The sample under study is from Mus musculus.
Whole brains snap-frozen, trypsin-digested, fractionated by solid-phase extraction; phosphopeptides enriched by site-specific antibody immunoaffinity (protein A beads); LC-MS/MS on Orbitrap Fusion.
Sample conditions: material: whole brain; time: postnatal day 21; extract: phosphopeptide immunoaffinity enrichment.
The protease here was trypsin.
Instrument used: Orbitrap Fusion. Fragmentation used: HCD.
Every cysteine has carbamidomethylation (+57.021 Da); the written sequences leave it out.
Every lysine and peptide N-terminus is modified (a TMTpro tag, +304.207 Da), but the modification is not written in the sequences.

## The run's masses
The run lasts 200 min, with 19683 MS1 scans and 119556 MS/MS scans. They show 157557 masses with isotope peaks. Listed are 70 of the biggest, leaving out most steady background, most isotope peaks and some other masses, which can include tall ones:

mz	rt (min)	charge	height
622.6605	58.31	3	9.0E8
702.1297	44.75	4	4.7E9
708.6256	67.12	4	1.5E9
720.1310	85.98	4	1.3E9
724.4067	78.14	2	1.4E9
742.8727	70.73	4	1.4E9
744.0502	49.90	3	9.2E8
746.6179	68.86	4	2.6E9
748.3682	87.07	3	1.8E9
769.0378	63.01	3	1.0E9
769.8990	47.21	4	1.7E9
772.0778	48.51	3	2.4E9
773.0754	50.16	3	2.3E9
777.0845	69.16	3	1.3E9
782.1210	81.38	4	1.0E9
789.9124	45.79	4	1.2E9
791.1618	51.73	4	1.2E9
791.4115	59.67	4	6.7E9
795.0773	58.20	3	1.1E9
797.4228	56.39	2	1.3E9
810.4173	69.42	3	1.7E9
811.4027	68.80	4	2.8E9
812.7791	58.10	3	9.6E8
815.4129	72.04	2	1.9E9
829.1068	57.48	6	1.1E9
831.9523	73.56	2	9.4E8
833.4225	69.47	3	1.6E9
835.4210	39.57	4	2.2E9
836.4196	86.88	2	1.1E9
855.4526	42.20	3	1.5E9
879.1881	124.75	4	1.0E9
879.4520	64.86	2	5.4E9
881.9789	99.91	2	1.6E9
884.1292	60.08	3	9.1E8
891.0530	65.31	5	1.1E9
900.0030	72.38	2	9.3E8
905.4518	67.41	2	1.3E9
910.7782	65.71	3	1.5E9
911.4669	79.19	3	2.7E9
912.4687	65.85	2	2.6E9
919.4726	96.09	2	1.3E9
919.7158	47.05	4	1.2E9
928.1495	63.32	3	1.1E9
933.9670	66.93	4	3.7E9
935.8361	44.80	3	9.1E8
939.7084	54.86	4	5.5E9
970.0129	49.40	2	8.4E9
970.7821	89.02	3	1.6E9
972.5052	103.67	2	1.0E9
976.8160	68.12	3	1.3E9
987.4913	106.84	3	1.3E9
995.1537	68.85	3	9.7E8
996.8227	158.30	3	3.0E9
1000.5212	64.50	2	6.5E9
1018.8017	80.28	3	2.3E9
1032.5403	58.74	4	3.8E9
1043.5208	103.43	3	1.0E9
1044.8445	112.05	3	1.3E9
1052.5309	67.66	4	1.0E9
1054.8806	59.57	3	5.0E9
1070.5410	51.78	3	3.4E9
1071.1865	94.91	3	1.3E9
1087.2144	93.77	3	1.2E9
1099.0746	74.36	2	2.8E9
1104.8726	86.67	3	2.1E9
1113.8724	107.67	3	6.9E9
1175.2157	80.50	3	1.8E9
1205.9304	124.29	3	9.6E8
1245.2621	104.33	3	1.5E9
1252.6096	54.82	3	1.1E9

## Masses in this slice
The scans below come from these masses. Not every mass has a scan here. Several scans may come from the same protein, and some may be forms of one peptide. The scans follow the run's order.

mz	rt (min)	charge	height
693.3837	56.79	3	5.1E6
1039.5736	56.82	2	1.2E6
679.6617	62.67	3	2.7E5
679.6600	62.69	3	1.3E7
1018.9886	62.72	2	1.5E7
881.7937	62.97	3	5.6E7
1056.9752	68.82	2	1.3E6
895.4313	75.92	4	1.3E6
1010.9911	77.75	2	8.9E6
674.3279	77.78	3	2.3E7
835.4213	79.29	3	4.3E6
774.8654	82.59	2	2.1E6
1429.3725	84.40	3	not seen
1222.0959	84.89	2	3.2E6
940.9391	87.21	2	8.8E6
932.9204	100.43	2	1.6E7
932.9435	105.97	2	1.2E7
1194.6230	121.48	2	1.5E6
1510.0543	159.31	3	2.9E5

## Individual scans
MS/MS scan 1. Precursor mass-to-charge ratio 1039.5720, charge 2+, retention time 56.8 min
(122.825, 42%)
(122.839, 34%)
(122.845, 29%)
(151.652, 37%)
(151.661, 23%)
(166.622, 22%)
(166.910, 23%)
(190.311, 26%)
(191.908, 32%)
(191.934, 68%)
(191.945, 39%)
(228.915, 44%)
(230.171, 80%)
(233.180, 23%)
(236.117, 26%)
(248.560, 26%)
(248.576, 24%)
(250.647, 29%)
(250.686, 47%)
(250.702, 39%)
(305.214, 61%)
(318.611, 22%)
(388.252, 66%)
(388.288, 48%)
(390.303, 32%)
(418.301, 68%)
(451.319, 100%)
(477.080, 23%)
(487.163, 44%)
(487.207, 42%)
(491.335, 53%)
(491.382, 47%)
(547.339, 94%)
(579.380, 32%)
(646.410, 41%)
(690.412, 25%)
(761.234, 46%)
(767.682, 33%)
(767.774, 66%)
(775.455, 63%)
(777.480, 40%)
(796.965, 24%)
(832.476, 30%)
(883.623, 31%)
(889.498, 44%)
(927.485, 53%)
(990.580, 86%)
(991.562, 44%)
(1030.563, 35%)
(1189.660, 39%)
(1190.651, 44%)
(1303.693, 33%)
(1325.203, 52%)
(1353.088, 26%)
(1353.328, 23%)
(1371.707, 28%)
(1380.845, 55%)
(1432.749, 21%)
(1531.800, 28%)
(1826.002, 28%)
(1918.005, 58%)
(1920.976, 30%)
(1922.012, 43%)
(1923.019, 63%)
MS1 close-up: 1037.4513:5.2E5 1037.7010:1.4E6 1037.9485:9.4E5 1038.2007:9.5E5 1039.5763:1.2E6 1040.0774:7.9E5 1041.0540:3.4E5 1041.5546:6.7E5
Possible sequences:
* LEVEGGPGEQAQQK, probability 99%
Peak annotations:
| m/z | ion |
|---|---|
| 305.214 | intact tag |
| 390.303 | a1 |
| 418.301 | b1 |
| 451.319 | y1 |
| 547.339 | b2 |
| 579.380 | y2 |
| 646.410 | b3 |
| 690.412 | y3-NH3 |
| 775.455 | b4 |
| 832.476 | b5 |
| 889.498 | b6 |
| 1030.563 | prec-H2O++ |
| 1189.660 | y8 |
| 1303.693 | y10 |
| 1371.707 | b11 |
| 1432.749 | y11 |
| 1531.800 | y12 |

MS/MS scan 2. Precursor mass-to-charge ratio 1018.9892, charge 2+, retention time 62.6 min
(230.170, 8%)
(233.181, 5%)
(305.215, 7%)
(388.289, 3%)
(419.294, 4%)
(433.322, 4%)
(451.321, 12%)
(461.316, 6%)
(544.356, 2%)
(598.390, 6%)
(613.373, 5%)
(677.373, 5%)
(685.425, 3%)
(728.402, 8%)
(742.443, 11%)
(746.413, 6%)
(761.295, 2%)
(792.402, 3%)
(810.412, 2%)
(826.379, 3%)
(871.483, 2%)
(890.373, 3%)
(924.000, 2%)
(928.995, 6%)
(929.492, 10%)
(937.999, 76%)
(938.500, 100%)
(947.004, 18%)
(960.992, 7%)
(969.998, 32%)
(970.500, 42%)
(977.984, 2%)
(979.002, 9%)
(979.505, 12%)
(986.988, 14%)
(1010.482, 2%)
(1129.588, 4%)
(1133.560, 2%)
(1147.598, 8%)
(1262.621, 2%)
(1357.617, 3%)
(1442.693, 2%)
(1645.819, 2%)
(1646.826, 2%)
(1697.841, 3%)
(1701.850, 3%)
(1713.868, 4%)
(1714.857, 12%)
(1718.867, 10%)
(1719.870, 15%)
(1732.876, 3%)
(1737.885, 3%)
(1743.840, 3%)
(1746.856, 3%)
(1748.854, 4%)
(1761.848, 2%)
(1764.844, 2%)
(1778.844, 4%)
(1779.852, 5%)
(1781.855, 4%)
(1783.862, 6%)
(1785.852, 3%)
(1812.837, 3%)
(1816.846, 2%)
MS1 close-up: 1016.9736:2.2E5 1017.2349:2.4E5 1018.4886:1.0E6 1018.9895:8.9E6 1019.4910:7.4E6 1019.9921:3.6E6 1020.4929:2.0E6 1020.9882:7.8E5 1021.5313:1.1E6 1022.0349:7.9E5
Possible sequences:
* RM(+15.99)S(+79.97)DEFEGSFK, probability 99%
Peak annotations:
| m/z | ion |
|---|---|
| 305.215 | intact tag |
| 433.322 | a1 |
| 451.321 | y1 |
| 461.316 | b1 |
| 544.356 | b2-CH4SO |
| 598.390 | y2 |
| 677.373 | b3-H3PO4 |
| 685.425 | y3 |
| 742.443 | y4 |
| 792.402 | b4-H3PO4 |
| 826.379 | b4-CH4SO |
| 871.483 | y5 |
| 890.373 | b4 |
| 969.998 | prec-H3PO4++ |
| 970.500 | prec-H3PO4++ isotope |
| 986.988 | prec-CH4SO++ |
| 1010.482 | prec-NH3++ |
| 1129.588 | y7-H2O |
| 1147.598 | y7 |
| 1262.621 | y8 |

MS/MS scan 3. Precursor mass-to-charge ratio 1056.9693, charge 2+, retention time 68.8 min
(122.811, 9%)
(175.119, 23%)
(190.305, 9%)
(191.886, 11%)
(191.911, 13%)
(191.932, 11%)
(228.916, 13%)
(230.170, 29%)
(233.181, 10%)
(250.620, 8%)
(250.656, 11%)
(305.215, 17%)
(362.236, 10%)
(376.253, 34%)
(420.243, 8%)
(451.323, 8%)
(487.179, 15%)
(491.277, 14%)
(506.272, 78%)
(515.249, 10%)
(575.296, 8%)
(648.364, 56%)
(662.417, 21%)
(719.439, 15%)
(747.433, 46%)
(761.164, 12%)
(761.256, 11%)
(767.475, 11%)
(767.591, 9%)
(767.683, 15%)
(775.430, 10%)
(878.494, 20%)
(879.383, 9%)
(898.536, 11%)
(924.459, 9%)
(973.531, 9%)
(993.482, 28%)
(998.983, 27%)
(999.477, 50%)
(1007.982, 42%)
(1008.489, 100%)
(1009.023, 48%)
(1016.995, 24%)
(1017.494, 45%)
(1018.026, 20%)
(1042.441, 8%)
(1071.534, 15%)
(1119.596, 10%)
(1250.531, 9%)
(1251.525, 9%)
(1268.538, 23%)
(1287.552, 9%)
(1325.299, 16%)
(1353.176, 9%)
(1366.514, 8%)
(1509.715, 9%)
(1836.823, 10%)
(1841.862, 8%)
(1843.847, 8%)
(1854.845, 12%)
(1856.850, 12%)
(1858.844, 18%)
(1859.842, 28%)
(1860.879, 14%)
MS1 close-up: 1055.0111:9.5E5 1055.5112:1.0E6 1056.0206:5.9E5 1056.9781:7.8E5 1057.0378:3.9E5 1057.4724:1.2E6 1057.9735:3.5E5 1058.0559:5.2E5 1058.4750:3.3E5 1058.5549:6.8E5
Possible sequences:
* GTGQVPEYGCSS(+79.97)PSFR, probability 95%
Peak annotations:
| m/z | ion |
|---|---|
| 175.119 | y1 |
| 305.215 | intact tag |
| 362.236 | b1 |
| 506.272 | y4 |
| 575.296 | y5-H3PO4 |
| 648.364 | b4 |
| 719.439 | a5 |
| 747.433 | b5 |
| 879.383 | y8-H3PO4 |
| 973.531 | b7 |
| 1007.982 | prec-H3PO4++ |
| 1042.441 | y9-H3PO4 |
| 1268.538 | y11-H3PO4 |
| 1366.514 | y11 |

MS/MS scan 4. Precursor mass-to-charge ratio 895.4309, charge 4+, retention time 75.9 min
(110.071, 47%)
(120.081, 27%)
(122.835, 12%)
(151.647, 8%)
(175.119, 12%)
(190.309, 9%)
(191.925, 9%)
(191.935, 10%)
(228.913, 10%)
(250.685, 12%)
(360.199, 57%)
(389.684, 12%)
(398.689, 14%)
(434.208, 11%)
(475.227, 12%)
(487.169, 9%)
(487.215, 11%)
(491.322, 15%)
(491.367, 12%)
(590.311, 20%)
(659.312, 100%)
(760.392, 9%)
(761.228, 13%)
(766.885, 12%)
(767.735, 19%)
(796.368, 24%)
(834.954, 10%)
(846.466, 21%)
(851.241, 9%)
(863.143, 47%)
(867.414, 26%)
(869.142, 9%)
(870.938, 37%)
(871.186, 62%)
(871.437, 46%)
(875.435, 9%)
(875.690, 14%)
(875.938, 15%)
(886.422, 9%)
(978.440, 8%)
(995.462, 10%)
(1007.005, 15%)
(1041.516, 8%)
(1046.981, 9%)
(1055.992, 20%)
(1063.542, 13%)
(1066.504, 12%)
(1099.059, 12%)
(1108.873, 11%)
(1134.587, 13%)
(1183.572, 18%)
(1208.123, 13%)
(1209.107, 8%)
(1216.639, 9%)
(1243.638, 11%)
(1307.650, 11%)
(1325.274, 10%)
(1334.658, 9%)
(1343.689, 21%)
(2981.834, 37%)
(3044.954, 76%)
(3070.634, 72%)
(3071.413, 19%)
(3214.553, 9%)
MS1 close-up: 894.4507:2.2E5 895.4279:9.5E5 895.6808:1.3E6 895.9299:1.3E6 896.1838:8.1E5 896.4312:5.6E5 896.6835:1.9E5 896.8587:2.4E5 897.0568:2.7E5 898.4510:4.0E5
Possible sequences:
* SESPNSQADVGRPLS(+79.97)GSGIAAFAQAHPSN(+0.98)GQR, probability 90%
Peak annotations:
| m/z | ion |
|---|---|
| 110.071 | immonium H |
| 120.081 | immonium F |
| 175.119 | y1 |
| 360.199 | y3 |
| 389.684 | y7-H2O++ |
| 398.689 | y7++ |
| 434.208 | y8++ |
| 475.227 | y4 |
| 590.311 | b3-H2O |
| 659.312 | y6 |
| 766.885 | b12++ |
| 796.368 | y7 |
| 867.414 | y8 |
| 870.938 | prec-H3PO4++++ |
| 871.186 | prec-H3PO4++++ isotope |
| 871.437 | prec-H3PO4++++ 2nd isotope |
| 978.440 | y9-NH3 |
| 995.462 | y9 |
| 1007.005 | b18-H3PO4++ |
| 1046.981 | b18-H2O++ |
| 1055.992 | b18++ |
| 1063.542 | b19-H3PO4++ |
| 1066.504 | y10 |
| 1099.059 | b20-H3PO4++ |
| 1134.587 | b21-H3PO4++ |
| 1183.572 | b21++ |
| 1208.123 | b22-H3PO4++ |
| 1243.638 | b23-H3PO4++ |

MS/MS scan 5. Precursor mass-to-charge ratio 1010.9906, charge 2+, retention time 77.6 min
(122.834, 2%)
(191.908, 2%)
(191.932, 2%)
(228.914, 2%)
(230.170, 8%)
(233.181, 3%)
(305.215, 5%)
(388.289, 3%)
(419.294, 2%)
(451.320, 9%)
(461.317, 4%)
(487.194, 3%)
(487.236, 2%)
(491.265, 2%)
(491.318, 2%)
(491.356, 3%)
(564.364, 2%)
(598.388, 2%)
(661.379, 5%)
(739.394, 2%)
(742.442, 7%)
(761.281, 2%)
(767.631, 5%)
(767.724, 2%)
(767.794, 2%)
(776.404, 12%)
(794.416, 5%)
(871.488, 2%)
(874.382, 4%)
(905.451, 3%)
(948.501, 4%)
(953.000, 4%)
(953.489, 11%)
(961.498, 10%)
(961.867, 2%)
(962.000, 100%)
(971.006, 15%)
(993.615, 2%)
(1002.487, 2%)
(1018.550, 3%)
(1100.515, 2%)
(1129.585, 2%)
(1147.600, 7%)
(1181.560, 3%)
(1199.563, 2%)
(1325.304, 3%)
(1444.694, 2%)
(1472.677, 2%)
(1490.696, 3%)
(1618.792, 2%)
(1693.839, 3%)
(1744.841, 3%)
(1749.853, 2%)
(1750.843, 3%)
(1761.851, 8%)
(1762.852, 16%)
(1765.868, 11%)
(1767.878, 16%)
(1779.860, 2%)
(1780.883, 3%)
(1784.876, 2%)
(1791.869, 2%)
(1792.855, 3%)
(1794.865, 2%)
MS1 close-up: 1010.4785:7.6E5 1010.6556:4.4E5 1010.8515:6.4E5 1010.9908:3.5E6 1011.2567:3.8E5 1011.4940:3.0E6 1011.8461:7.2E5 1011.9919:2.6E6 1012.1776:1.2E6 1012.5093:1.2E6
Relative to scan 2, this peptide measures about 16.00 Da lighter. The peaks in common include scan 2's b1, y1, y2, y4, y5 and y7. Shifted by that mass: scan 2's b4 to 874.382.
Possible sequences:
* RMS(+79.97)DEFEGSFK, probability 99%
Peak annotations:
| m/z | ion |
|---|---|
| 305.215 | intact tag |
| 451.320 | y1 |
| 461.317 | b1 |
| 564.364 | a2 |
| 598.388 | y2 |
| 661.379 | b3-H3PO4 |
| 742.442 | y4 |
| 776.404 | b4-H3PO4 |
| 871.488 | y5 |
| 874.382 | b4 |
| 905.451 | b5-H3PO4 |
| 962.000 | prec-H3PO4++ |
| 1002.487 | prec-NH3++ |
| 1018.550 | y6 |
| 1129.585 | y7-H2O |
| 1147.600 | y7 |
| 1181.560 | b7-H3PO4 |
| 1472.677 | b10-H3PO4 |

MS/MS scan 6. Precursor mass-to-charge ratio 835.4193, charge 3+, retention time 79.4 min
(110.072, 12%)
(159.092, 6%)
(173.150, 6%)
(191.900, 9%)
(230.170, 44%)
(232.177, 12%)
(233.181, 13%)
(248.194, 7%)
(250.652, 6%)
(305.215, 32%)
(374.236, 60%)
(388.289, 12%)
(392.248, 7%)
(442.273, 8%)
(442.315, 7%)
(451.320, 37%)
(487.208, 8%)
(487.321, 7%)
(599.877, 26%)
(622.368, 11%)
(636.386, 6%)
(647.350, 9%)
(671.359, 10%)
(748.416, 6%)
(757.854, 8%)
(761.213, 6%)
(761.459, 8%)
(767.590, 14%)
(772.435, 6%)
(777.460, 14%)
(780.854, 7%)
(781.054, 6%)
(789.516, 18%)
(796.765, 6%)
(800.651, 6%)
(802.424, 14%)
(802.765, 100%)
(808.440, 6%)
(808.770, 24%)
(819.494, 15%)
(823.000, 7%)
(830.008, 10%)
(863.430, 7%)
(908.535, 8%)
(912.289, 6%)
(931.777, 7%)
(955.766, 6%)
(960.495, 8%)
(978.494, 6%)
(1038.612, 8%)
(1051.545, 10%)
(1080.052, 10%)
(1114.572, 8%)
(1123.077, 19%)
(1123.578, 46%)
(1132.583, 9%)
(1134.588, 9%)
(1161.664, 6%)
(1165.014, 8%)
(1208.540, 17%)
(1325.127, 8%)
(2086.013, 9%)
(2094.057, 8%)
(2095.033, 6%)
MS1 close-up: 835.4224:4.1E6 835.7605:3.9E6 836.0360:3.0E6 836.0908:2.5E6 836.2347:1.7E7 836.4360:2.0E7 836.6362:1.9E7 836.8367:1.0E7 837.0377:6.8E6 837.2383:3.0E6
Possible sequences:
* S(+79.97)LCSEETDWEKK, probability 95%
Peak annotations:
| m/z | ion |
|---|---|
| 159.092 | immonium W |
| 305.215 | intact tag |
| 442.315 | y2++ |
| 451.320 | y1 |
| 487.321 | b2-H3PO4 |
| 599.877 | y4++ |
| 647.350 | b3-H3PO4 |
| 772.435 | y7++ |
| 802.765 | prec-H3PO4+++ |
| 863.430 | b5-H3PO4 |
| 960.495 | y10++ |
| 978.494 | b11-H3PO4++ |
| 1208.540 | b8-H3PO4 |

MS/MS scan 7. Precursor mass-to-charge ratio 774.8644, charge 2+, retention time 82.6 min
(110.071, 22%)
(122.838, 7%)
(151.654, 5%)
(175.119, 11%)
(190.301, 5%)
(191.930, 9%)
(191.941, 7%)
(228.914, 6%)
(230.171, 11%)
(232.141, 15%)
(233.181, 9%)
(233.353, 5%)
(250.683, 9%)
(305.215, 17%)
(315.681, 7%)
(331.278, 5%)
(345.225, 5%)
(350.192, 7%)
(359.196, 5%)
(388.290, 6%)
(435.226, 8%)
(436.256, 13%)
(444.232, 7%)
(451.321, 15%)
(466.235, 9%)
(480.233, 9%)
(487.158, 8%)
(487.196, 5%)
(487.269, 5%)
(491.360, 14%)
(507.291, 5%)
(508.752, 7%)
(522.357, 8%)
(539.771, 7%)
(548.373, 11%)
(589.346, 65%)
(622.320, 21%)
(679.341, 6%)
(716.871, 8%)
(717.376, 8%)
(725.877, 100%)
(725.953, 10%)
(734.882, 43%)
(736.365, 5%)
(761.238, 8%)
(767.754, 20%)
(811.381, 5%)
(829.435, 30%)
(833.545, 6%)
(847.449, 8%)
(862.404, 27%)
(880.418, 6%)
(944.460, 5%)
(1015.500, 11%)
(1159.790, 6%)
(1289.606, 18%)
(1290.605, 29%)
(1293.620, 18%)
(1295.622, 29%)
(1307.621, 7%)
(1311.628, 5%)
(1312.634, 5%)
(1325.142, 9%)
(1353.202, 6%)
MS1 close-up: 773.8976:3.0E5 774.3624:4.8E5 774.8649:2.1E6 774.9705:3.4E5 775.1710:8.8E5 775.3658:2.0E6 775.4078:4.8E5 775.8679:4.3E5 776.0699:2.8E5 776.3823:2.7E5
Possible sequences:
* MADGGGS(+79.97)PFLGR, probability 99%
Peak annotations:
| m/z | ion |
|---|---|
| 175.119 | y1 |
| 232.141 | y2 |
| 305.215 | intact tag |
| 345.225 | y3 |
| 436.256 | b1 |
| 507.291 | b2 |
| 589.346 | y5 |
| 622.320 | b3 |
| 679.341 | b4 |
| 725.877 | prec-H3PO4++ |
| 736.365 | b5 |
| 829.435 | y9-H3PO4 |
| 862.404 | b7-H3PO4 |
| 944.460 | y10-H3PO4 |
| 1015.500 | y11-H3PO4 |

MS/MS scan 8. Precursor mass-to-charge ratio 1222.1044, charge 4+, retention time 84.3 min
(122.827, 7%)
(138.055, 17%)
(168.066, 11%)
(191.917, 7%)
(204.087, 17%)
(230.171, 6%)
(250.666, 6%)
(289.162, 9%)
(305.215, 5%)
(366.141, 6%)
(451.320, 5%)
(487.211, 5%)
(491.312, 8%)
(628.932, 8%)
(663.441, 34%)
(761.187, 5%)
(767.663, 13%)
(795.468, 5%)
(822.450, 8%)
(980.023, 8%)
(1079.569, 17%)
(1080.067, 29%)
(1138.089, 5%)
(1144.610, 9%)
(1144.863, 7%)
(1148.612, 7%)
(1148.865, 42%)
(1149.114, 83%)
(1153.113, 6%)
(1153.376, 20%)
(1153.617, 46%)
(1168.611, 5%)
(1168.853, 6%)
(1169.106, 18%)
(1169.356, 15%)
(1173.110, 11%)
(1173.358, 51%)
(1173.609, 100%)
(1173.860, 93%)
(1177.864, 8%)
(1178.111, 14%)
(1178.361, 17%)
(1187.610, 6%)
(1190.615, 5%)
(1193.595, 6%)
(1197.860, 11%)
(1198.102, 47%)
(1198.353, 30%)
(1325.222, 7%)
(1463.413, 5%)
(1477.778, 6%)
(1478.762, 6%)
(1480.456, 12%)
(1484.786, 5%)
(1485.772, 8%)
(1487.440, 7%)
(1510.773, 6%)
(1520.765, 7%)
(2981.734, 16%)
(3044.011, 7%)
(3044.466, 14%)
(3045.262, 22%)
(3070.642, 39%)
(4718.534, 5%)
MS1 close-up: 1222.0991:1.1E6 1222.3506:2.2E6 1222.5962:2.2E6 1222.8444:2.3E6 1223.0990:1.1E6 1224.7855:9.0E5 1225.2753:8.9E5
Possible sequences:
* SKKS(+79.97)PS(+79.97)S(+79.97)ESEAENVDAQPQSTVRPEEIPPIPENR, probability 30%
* SKKS(+79.97)PS(+79.97)SES(+79.97)EAENVDAQPQSTVRPEEIPPIPENR, probability 25%
* none of these, probability 45%
These differ only in where the modification sits.
Peak annotations (best match):
| m/z | ion |
|---|---|
| 289.162 | y2 |
| 305.215 | intact tag |
| 628.932 | b3++ |
| 663.441 | b4-H3PO4++ |
| 795.468 | b6-H3PO4++ |
| 822.450 | y7 |
| 980.023 | y17++ |
| 1079.569 | y19++ |
| 1080.067 | y19++ isotope |
| 1178.111 | y21-NH3++ |

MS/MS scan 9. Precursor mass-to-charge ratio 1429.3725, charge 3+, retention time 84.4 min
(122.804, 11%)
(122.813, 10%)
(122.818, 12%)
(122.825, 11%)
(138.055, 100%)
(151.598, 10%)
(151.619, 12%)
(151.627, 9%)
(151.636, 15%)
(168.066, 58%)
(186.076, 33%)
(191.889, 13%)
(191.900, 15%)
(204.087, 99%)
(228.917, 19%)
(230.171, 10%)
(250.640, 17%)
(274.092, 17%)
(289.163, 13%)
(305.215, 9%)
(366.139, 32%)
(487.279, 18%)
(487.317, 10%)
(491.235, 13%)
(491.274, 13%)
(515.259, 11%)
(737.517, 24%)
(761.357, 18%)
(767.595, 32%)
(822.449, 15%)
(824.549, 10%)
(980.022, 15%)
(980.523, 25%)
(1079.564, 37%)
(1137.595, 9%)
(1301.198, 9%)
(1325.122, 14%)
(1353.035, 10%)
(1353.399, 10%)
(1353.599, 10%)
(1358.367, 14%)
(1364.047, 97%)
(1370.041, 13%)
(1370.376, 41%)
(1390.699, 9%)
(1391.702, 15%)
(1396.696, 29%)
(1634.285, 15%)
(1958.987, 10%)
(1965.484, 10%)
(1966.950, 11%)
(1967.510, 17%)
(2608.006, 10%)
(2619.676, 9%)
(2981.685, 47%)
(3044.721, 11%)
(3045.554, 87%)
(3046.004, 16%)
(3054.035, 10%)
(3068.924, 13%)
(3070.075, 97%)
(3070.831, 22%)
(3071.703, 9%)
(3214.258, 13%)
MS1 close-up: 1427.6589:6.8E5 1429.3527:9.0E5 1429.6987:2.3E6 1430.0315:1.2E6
Possible sequences:
* KSPS(+79.97)S(+79.97)ESEAENVDAQPQSTVRPEEIPPIPENR, probability 20%
* KSPS(+79.97)SES(+79.97)EAENVDAQPQSTVRPEEIPPIPENR, probability 20%
* KSPSS(+79.97)ES(+79.97)EAENVDAQPQSTVRPEEIPPIPENR, probability 10%
* none of these, probability 50%
These differ only in where the modification sits.
Peak annotations (best match):
| m/z | ion |
|---|---|
| 289.163 | y2 |
| 305.215 | intact tag |
| 515.259 | y4 |
| 737.517 | b1 |
| 822.449 | y7 |
| 824.549 | b2 |
| 980.022 | y17++ |
| 980.523 | y17++ isotope |
| 1079.564 | y19++ |
| 1396.696 | prec-H3PO4+++ |

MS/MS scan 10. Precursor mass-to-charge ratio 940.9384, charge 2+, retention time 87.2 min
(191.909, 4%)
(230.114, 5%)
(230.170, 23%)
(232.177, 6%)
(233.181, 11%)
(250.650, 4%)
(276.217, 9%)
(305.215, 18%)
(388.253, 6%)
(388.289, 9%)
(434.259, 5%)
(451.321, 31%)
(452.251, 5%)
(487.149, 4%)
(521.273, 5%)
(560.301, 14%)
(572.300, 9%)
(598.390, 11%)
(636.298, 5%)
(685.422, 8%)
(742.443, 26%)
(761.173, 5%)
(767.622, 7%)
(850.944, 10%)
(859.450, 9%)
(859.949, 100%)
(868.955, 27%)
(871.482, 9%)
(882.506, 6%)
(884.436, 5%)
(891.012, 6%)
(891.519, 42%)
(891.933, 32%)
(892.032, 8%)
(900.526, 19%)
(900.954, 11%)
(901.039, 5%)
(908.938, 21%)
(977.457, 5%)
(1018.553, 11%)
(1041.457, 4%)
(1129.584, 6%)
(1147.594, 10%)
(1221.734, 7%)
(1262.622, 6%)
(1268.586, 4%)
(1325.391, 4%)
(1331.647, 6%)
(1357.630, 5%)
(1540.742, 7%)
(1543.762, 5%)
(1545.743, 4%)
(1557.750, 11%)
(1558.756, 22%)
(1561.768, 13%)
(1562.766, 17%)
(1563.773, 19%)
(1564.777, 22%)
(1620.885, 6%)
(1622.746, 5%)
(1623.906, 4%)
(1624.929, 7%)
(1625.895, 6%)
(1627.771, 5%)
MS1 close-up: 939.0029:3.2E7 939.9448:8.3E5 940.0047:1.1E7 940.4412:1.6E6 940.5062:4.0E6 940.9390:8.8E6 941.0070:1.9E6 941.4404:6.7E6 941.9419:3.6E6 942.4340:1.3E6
Compared with scan 2, this peptide measures about 156.10 Da lighter. The peaks in common include that scan's y1, y2, y3, y4, y5, y7 and y8.
Possible sequences:
* M(+15.99)S(+79.97)DEFEGSFK, probability 99%
Peak annotations:
| m/z | ion |
|---|---|
| 305.215 | intact tag |
| 451.321 | y1 |
| 452.251 | b1 |
| 521.273 | b2-H3PO4 |
| 598.390 | y2 |
| 636.298 | b3-H3PO4 |
| 685.422 | y3 |
| 742.443 | y4 |
| 871.482 | y5 |
| 908.938 | prec-CH4SO++ |
| 1018.553 | y6 |
| 1041.457 | b6-H3PO4 |
| 1129.584 | y7-H2O |
| 1147.594 | y7 |
| 1262.622 | y8 |
| 1331.647 | y9-H3PO4 |

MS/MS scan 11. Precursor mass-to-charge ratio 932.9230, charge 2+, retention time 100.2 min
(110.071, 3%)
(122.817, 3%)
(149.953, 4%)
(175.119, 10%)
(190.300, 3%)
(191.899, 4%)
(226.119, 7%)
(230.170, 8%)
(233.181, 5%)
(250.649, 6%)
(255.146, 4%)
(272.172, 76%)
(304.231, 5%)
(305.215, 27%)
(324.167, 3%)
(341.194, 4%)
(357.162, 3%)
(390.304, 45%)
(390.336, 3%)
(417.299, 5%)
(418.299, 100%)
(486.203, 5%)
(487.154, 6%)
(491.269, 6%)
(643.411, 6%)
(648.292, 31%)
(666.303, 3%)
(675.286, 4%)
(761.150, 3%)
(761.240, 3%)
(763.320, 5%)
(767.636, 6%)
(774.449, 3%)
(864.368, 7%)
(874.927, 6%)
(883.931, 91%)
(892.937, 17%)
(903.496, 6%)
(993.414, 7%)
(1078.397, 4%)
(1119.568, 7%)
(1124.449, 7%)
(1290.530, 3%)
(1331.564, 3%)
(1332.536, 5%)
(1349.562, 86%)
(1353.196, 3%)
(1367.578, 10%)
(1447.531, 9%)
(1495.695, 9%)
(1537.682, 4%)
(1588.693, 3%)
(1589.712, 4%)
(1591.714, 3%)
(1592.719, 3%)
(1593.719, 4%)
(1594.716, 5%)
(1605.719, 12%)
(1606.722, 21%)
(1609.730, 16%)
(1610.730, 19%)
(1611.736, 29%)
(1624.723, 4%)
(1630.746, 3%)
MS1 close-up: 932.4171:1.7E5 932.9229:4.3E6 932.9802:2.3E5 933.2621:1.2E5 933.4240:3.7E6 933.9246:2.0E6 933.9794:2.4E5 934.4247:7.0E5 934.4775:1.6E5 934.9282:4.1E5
Possible sequences:
* LPQMETDCFS(+79.97)PR, probability 99%
Peak annotations:
| m/z | ion |
|---|---|
| 175.119 | y1 |
| 226.119 | internal PQ |
| 255.146 | y2-NH3 |
| 272.172 | y2 |
| 305.215 | intact tag |
| 341.194 | y3-H3PO4 |
| 357.162 | internal PQM |
| 390.304 | a1 |
| 418.299 | b1 |
| 486.203 | internal PQME |
| 643.411 | b3 |
| 648.292 | y5-H3PO4 |
| 675.286 | y11-H3PO4++ |
| 763.320 | y6-H3PO4 |
| 774.449 | b4 |
| 864.368 | y7-H3PO4 |
| 883.931 | prec-H3PO4++ |
| 903.496 | b5 |
| 993.414 | y8-H3PO4 |
| 1119.568 | b7 |
| 1124.449 | y9-H3PO4 |
| 1349.562 | y11-H3PO4 |
| 1447.531 | y11 |
| 1495.695 | b10-H3PO4 |

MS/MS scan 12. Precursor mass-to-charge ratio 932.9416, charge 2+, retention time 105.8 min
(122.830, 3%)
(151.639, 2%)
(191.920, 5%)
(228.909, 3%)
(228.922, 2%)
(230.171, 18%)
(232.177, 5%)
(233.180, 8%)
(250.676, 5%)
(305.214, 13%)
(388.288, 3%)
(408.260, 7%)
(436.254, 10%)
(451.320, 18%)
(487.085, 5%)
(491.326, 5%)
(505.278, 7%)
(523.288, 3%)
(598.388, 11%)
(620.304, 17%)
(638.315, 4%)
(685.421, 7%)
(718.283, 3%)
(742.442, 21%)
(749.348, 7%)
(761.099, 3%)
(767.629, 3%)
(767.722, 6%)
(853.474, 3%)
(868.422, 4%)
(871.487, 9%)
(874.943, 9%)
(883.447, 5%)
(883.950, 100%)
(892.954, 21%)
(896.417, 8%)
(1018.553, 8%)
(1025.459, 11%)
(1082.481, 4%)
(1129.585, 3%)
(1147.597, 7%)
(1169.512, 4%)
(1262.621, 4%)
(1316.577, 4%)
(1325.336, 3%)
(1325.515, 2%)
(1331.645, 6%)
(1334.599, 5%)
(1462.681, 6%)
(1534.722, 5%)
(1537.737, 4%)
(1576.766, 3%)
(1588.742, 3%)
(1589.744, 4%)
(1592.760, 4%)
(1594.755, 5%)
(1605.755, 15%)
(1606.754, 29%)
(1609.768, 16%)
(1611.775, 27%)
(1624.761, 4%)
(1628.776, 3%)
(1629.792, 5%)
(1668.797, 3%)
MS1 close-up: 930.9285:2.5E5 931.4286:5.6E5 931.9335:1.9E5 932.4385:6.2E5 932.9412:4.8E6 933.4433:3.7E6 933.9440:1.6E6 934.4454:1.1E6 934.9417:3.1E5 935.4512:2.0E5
Against scan 10, the neutral mass is about 15.99 Da lighter. The peaks in common include that scan's y1, y2, y3, y4, y5, y6, y7 and y8. Shifted by that mass: scan 10's b1 to 436.254.
Possible sequences:
* MS(+79.97)DEFEGSFK, probability 99%
Peak annotations:
| m/z | ion |
|---|---|
| 305.214 | intact tag |
| 408.260 | a1 |
| 436.254 | b1 |
| 451.320 | y1 |
| 505.278 | b2-H3PO4 |
| 598.388 | y2 |
| 620.304 | b3-H3PO4 |
| 685.421 | y3 |
| 718.283 | b3 |
| 742.442 | y4 |
| 749.348 | b4-H3PO4 |
| 853.474 | y5-H2O |
| 871.487 | y5 |
| 883.950 | prec-H3PO4++ |
| 896.417 | b5-H3PO4 |
| 1018.553 | y6 |
| 1025.459 | b6-H3PO4 |
| 1082.481 | b7-H3PO4 |
| 1129.585 | y7-H2O |
| 1147.597 | y7 |
| 1169.512 | b8-H3PO4 |
| 1262.621 | y8 |
| 1316.577 | b9-H3PO4 |
| 1331.645 | y9-H3PO4 |

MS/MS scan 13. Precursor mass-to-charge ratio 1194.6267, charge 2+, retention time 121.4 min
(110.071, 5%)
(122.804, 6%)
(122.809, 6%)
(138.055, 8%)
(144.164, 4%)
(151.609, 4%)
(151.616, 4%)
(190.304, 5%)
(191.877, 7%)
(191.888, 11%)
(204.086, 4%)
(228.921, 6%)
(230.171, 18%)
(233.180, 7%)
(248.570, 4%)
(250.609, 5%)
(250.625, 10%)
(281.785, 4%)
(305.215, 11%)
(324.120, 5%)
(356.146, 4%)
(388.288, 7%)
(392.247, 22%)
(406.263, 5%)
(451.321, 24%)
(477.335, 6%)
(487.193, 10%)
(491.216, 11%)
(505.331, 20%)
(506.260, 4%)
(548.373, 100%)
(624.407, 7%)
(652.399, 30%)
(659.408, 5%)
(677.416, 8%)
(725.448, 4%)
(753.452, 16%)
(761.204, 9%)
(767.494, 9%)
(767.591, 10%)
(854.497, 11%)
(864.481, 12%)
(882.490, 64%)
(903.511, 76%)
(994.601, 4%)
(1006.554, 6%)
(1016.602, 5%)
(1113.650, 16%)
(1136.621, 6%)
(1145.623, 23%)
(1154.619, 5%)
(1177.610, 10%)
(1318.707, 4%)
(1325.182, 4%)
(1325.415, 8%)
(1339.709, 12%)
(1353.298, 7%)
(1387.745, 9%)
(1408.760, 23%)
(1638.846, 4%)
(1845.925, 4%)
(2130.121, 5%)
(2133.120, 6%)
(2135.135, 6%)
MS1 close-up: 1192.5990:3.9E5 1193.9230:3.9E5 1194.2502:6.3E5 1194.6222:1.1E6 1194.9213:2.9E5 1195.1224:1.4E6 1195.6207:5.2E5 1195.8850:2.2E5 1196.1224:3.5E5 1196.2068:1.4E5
Possible sequences:
* SLFTEPS(+79.97)EPLPEEPK, probability 90%
Peak annotations:
| m/z | ion |
|---|---|
| 305.215 | intact tag |
| 356.146 | internal PEE |
| 392.247 | b1 |
| 451.321 | y1 |
| 477.335 | a2 |
| 505.331 | b2 |
| 548.373 | y2 |
| 624.407 | a3 |
| 652.399 | b3 |
| 659.408 | y3-H2O |
| 677.416 | y3 |
| 725.448 | a4 |
| 753.452 | b4 |
| 854.497 | a5 |
| 864.481 | b5-H2O |
| 882.490 | b5 |
| 903.511 | y5 |
| 1016.602 | y6 |
| 1113.650 | y7 |
| 1145.623 | prec-H3PO4++ |
| 1177.610 | b8-H3PO4 |
| 1387.745 | b10-H3PO4 |
| 1408.760 | y10-H3PO4 |
| 1638.846 | y12-H3PO4 |

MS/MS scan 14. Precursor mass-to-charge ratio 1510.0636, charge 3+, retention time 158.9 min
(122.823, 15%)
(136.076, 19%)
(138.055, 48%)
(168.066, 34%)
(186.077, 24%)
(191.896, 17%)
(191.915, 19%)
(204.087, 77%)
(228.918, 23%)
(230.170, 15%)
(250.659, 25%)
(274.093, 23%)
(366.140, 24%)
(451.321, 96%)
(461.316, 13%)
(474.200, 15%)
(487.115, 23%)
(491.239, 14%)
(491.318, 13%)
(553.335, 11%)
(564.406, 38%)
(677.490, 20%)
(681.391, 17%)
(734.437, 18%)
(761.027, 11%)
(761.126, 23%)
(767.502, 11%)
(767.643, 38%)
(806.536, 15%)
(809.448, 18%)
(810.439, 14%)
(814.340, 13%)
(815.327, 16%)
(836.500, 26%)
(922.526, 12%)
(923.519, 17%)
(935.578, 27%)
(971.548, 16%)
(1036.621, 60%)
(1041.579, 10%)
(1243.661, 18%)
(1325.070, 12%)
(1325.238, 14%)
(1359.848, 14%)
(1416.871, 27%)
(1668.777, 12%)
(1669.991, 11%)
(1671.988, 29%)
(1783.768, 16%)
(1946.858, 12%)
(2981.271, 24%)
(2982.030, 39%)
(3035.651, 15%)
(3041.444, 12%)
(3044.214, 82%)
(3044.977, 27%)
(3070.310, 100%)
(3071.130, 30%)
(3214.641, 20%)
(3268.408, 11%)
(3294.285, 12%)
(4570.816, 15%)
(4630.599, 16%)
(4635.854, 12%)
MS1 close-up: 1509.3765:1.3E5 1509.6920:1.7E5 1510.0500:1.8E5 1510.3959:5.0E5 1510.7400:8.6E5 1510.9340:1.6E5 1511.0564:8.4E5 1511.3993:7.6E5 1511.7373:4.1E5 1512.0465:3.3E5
Possible sequences:
* TFQQIQEEEDDDYPGSYS(+79.97)PQDPSAGPLLTEELIK, probability 50%
* TFQQIQEEEDDDY(+79.97)PGSYSPQDPSAGPLLTEELIK, probability 15%
* TFQQIQEEEDDDYPGS(+79.97)YSPQDPSAGPLLTEELIK, probability 15%
* TFQQIQEEEDDDYPGSY(+79.97)SPQDPSAGPLLTEELIK, probability 10%
These differ only in where the modification sits.
Peak annotations (best match):
| m/z | ion |
|---|---|
| 136.076 | immonium Y |
| 451.321 | y1 |
| 553.335 | b2 |
| 564.406 | y2 |
| 677.490 | y3 |
| 681.391 | b3 |
| 806.536 | y4 |
| 809.448 | b4 |
| 836.500 | y13++ |
| 922.526 | b5 |
| 935.578 | y5 |
| 1036.621 | y6 |
| 1359.848 | y9 |
| 1416.871 | y10 |
| 1671.988 | y13 |

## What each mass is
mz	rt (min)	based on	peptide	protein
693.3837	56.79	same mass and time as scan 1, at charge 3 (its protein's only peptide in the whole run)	LEVEGGPGEQAQQK	Tceal5 (rests on one peptide)
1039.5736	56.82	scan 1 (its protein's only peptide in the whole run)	LEVEGGPGEQAQQK	Tceal5 (rests on one peptide)
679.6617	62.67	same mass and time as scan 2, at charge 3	RM(+15.99)S(+79.97)DEFEGSFK	Bad
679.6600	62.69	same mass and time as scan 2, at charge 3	RM(+15.99)S(+79.97)DEFEGSFK	Bad
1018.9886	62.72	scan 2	RM(+15.99)S(+79.97)DEFEGSFK	Bad
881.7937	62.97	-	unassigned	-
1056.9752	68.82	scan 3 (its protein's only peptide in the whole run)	GTGQVPEYGCSS(+79.97)PSFR	Magi2 (rests on one peptide)
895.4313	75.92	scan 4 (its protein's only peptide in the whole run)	SESPNSQADVGRPLS(+79.97)GSGIAAFAQAHPSN(+0.98)GQR	Lats1 (rests on one peptide)
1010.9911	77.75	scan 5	RMS(+79.97)DEFEGSFK	Bad
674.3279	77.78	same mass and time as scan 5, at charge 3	RMS(+79.97)DEFEGSFK	Bad
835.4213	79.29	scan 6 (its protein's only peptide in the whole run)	S(+79.97)LCSEETDWEKK	gag-pol (rests on one peptide)
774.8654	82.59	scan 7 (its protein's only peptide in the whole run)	MADGGGS(+79.97)PFLGR	Sorbs3 (rests on one peptide)
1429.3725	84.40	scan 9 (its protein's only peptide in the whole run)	KSPS(+79.97)S(+79.97)ESEAENVDAQPQSTVRPEEIPPIPENR (only a guess)	Ppig, if the peptide is right (rests on one peptide)
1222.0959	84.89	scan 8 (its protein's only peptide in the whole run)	SKKS(+79.97)PS(+79.97)S(+79.97)ESEAENVDAQPQSTVRPEEIPPIPENR (only a guess)	Ppig, if the peptide is right (rests on one peptide)
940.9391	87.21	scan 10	M(+15.99)S(+79.97)DEFEGSFK	Bad
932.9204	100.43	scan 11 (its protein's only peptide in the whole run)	LPQMETDCFS(+79.97)PR	Ubr4 (rests on one peptide)
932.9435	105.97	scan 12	MS(+79.97)DEFEGSFK	Bad
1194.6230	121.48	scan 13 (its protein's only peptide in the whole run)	SLFTEPS(+79.97)EPLPEEPK	Slc30a3 (rests on one peptide)
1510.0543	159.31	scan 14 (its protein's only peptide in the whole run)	TFQQIQEEEDDDYPGSYS(+79.97)PQDPSAGPLLTEELIK (site uncertain)	Rprd1b (rests on one peptide)

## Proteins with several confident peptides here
- Scans 2, 5, 10 and 12: 2 peptides of Bcl2-associated agonist of cell death (Bad, Q61337). These scans cover residues 153-163 of its 204 residues.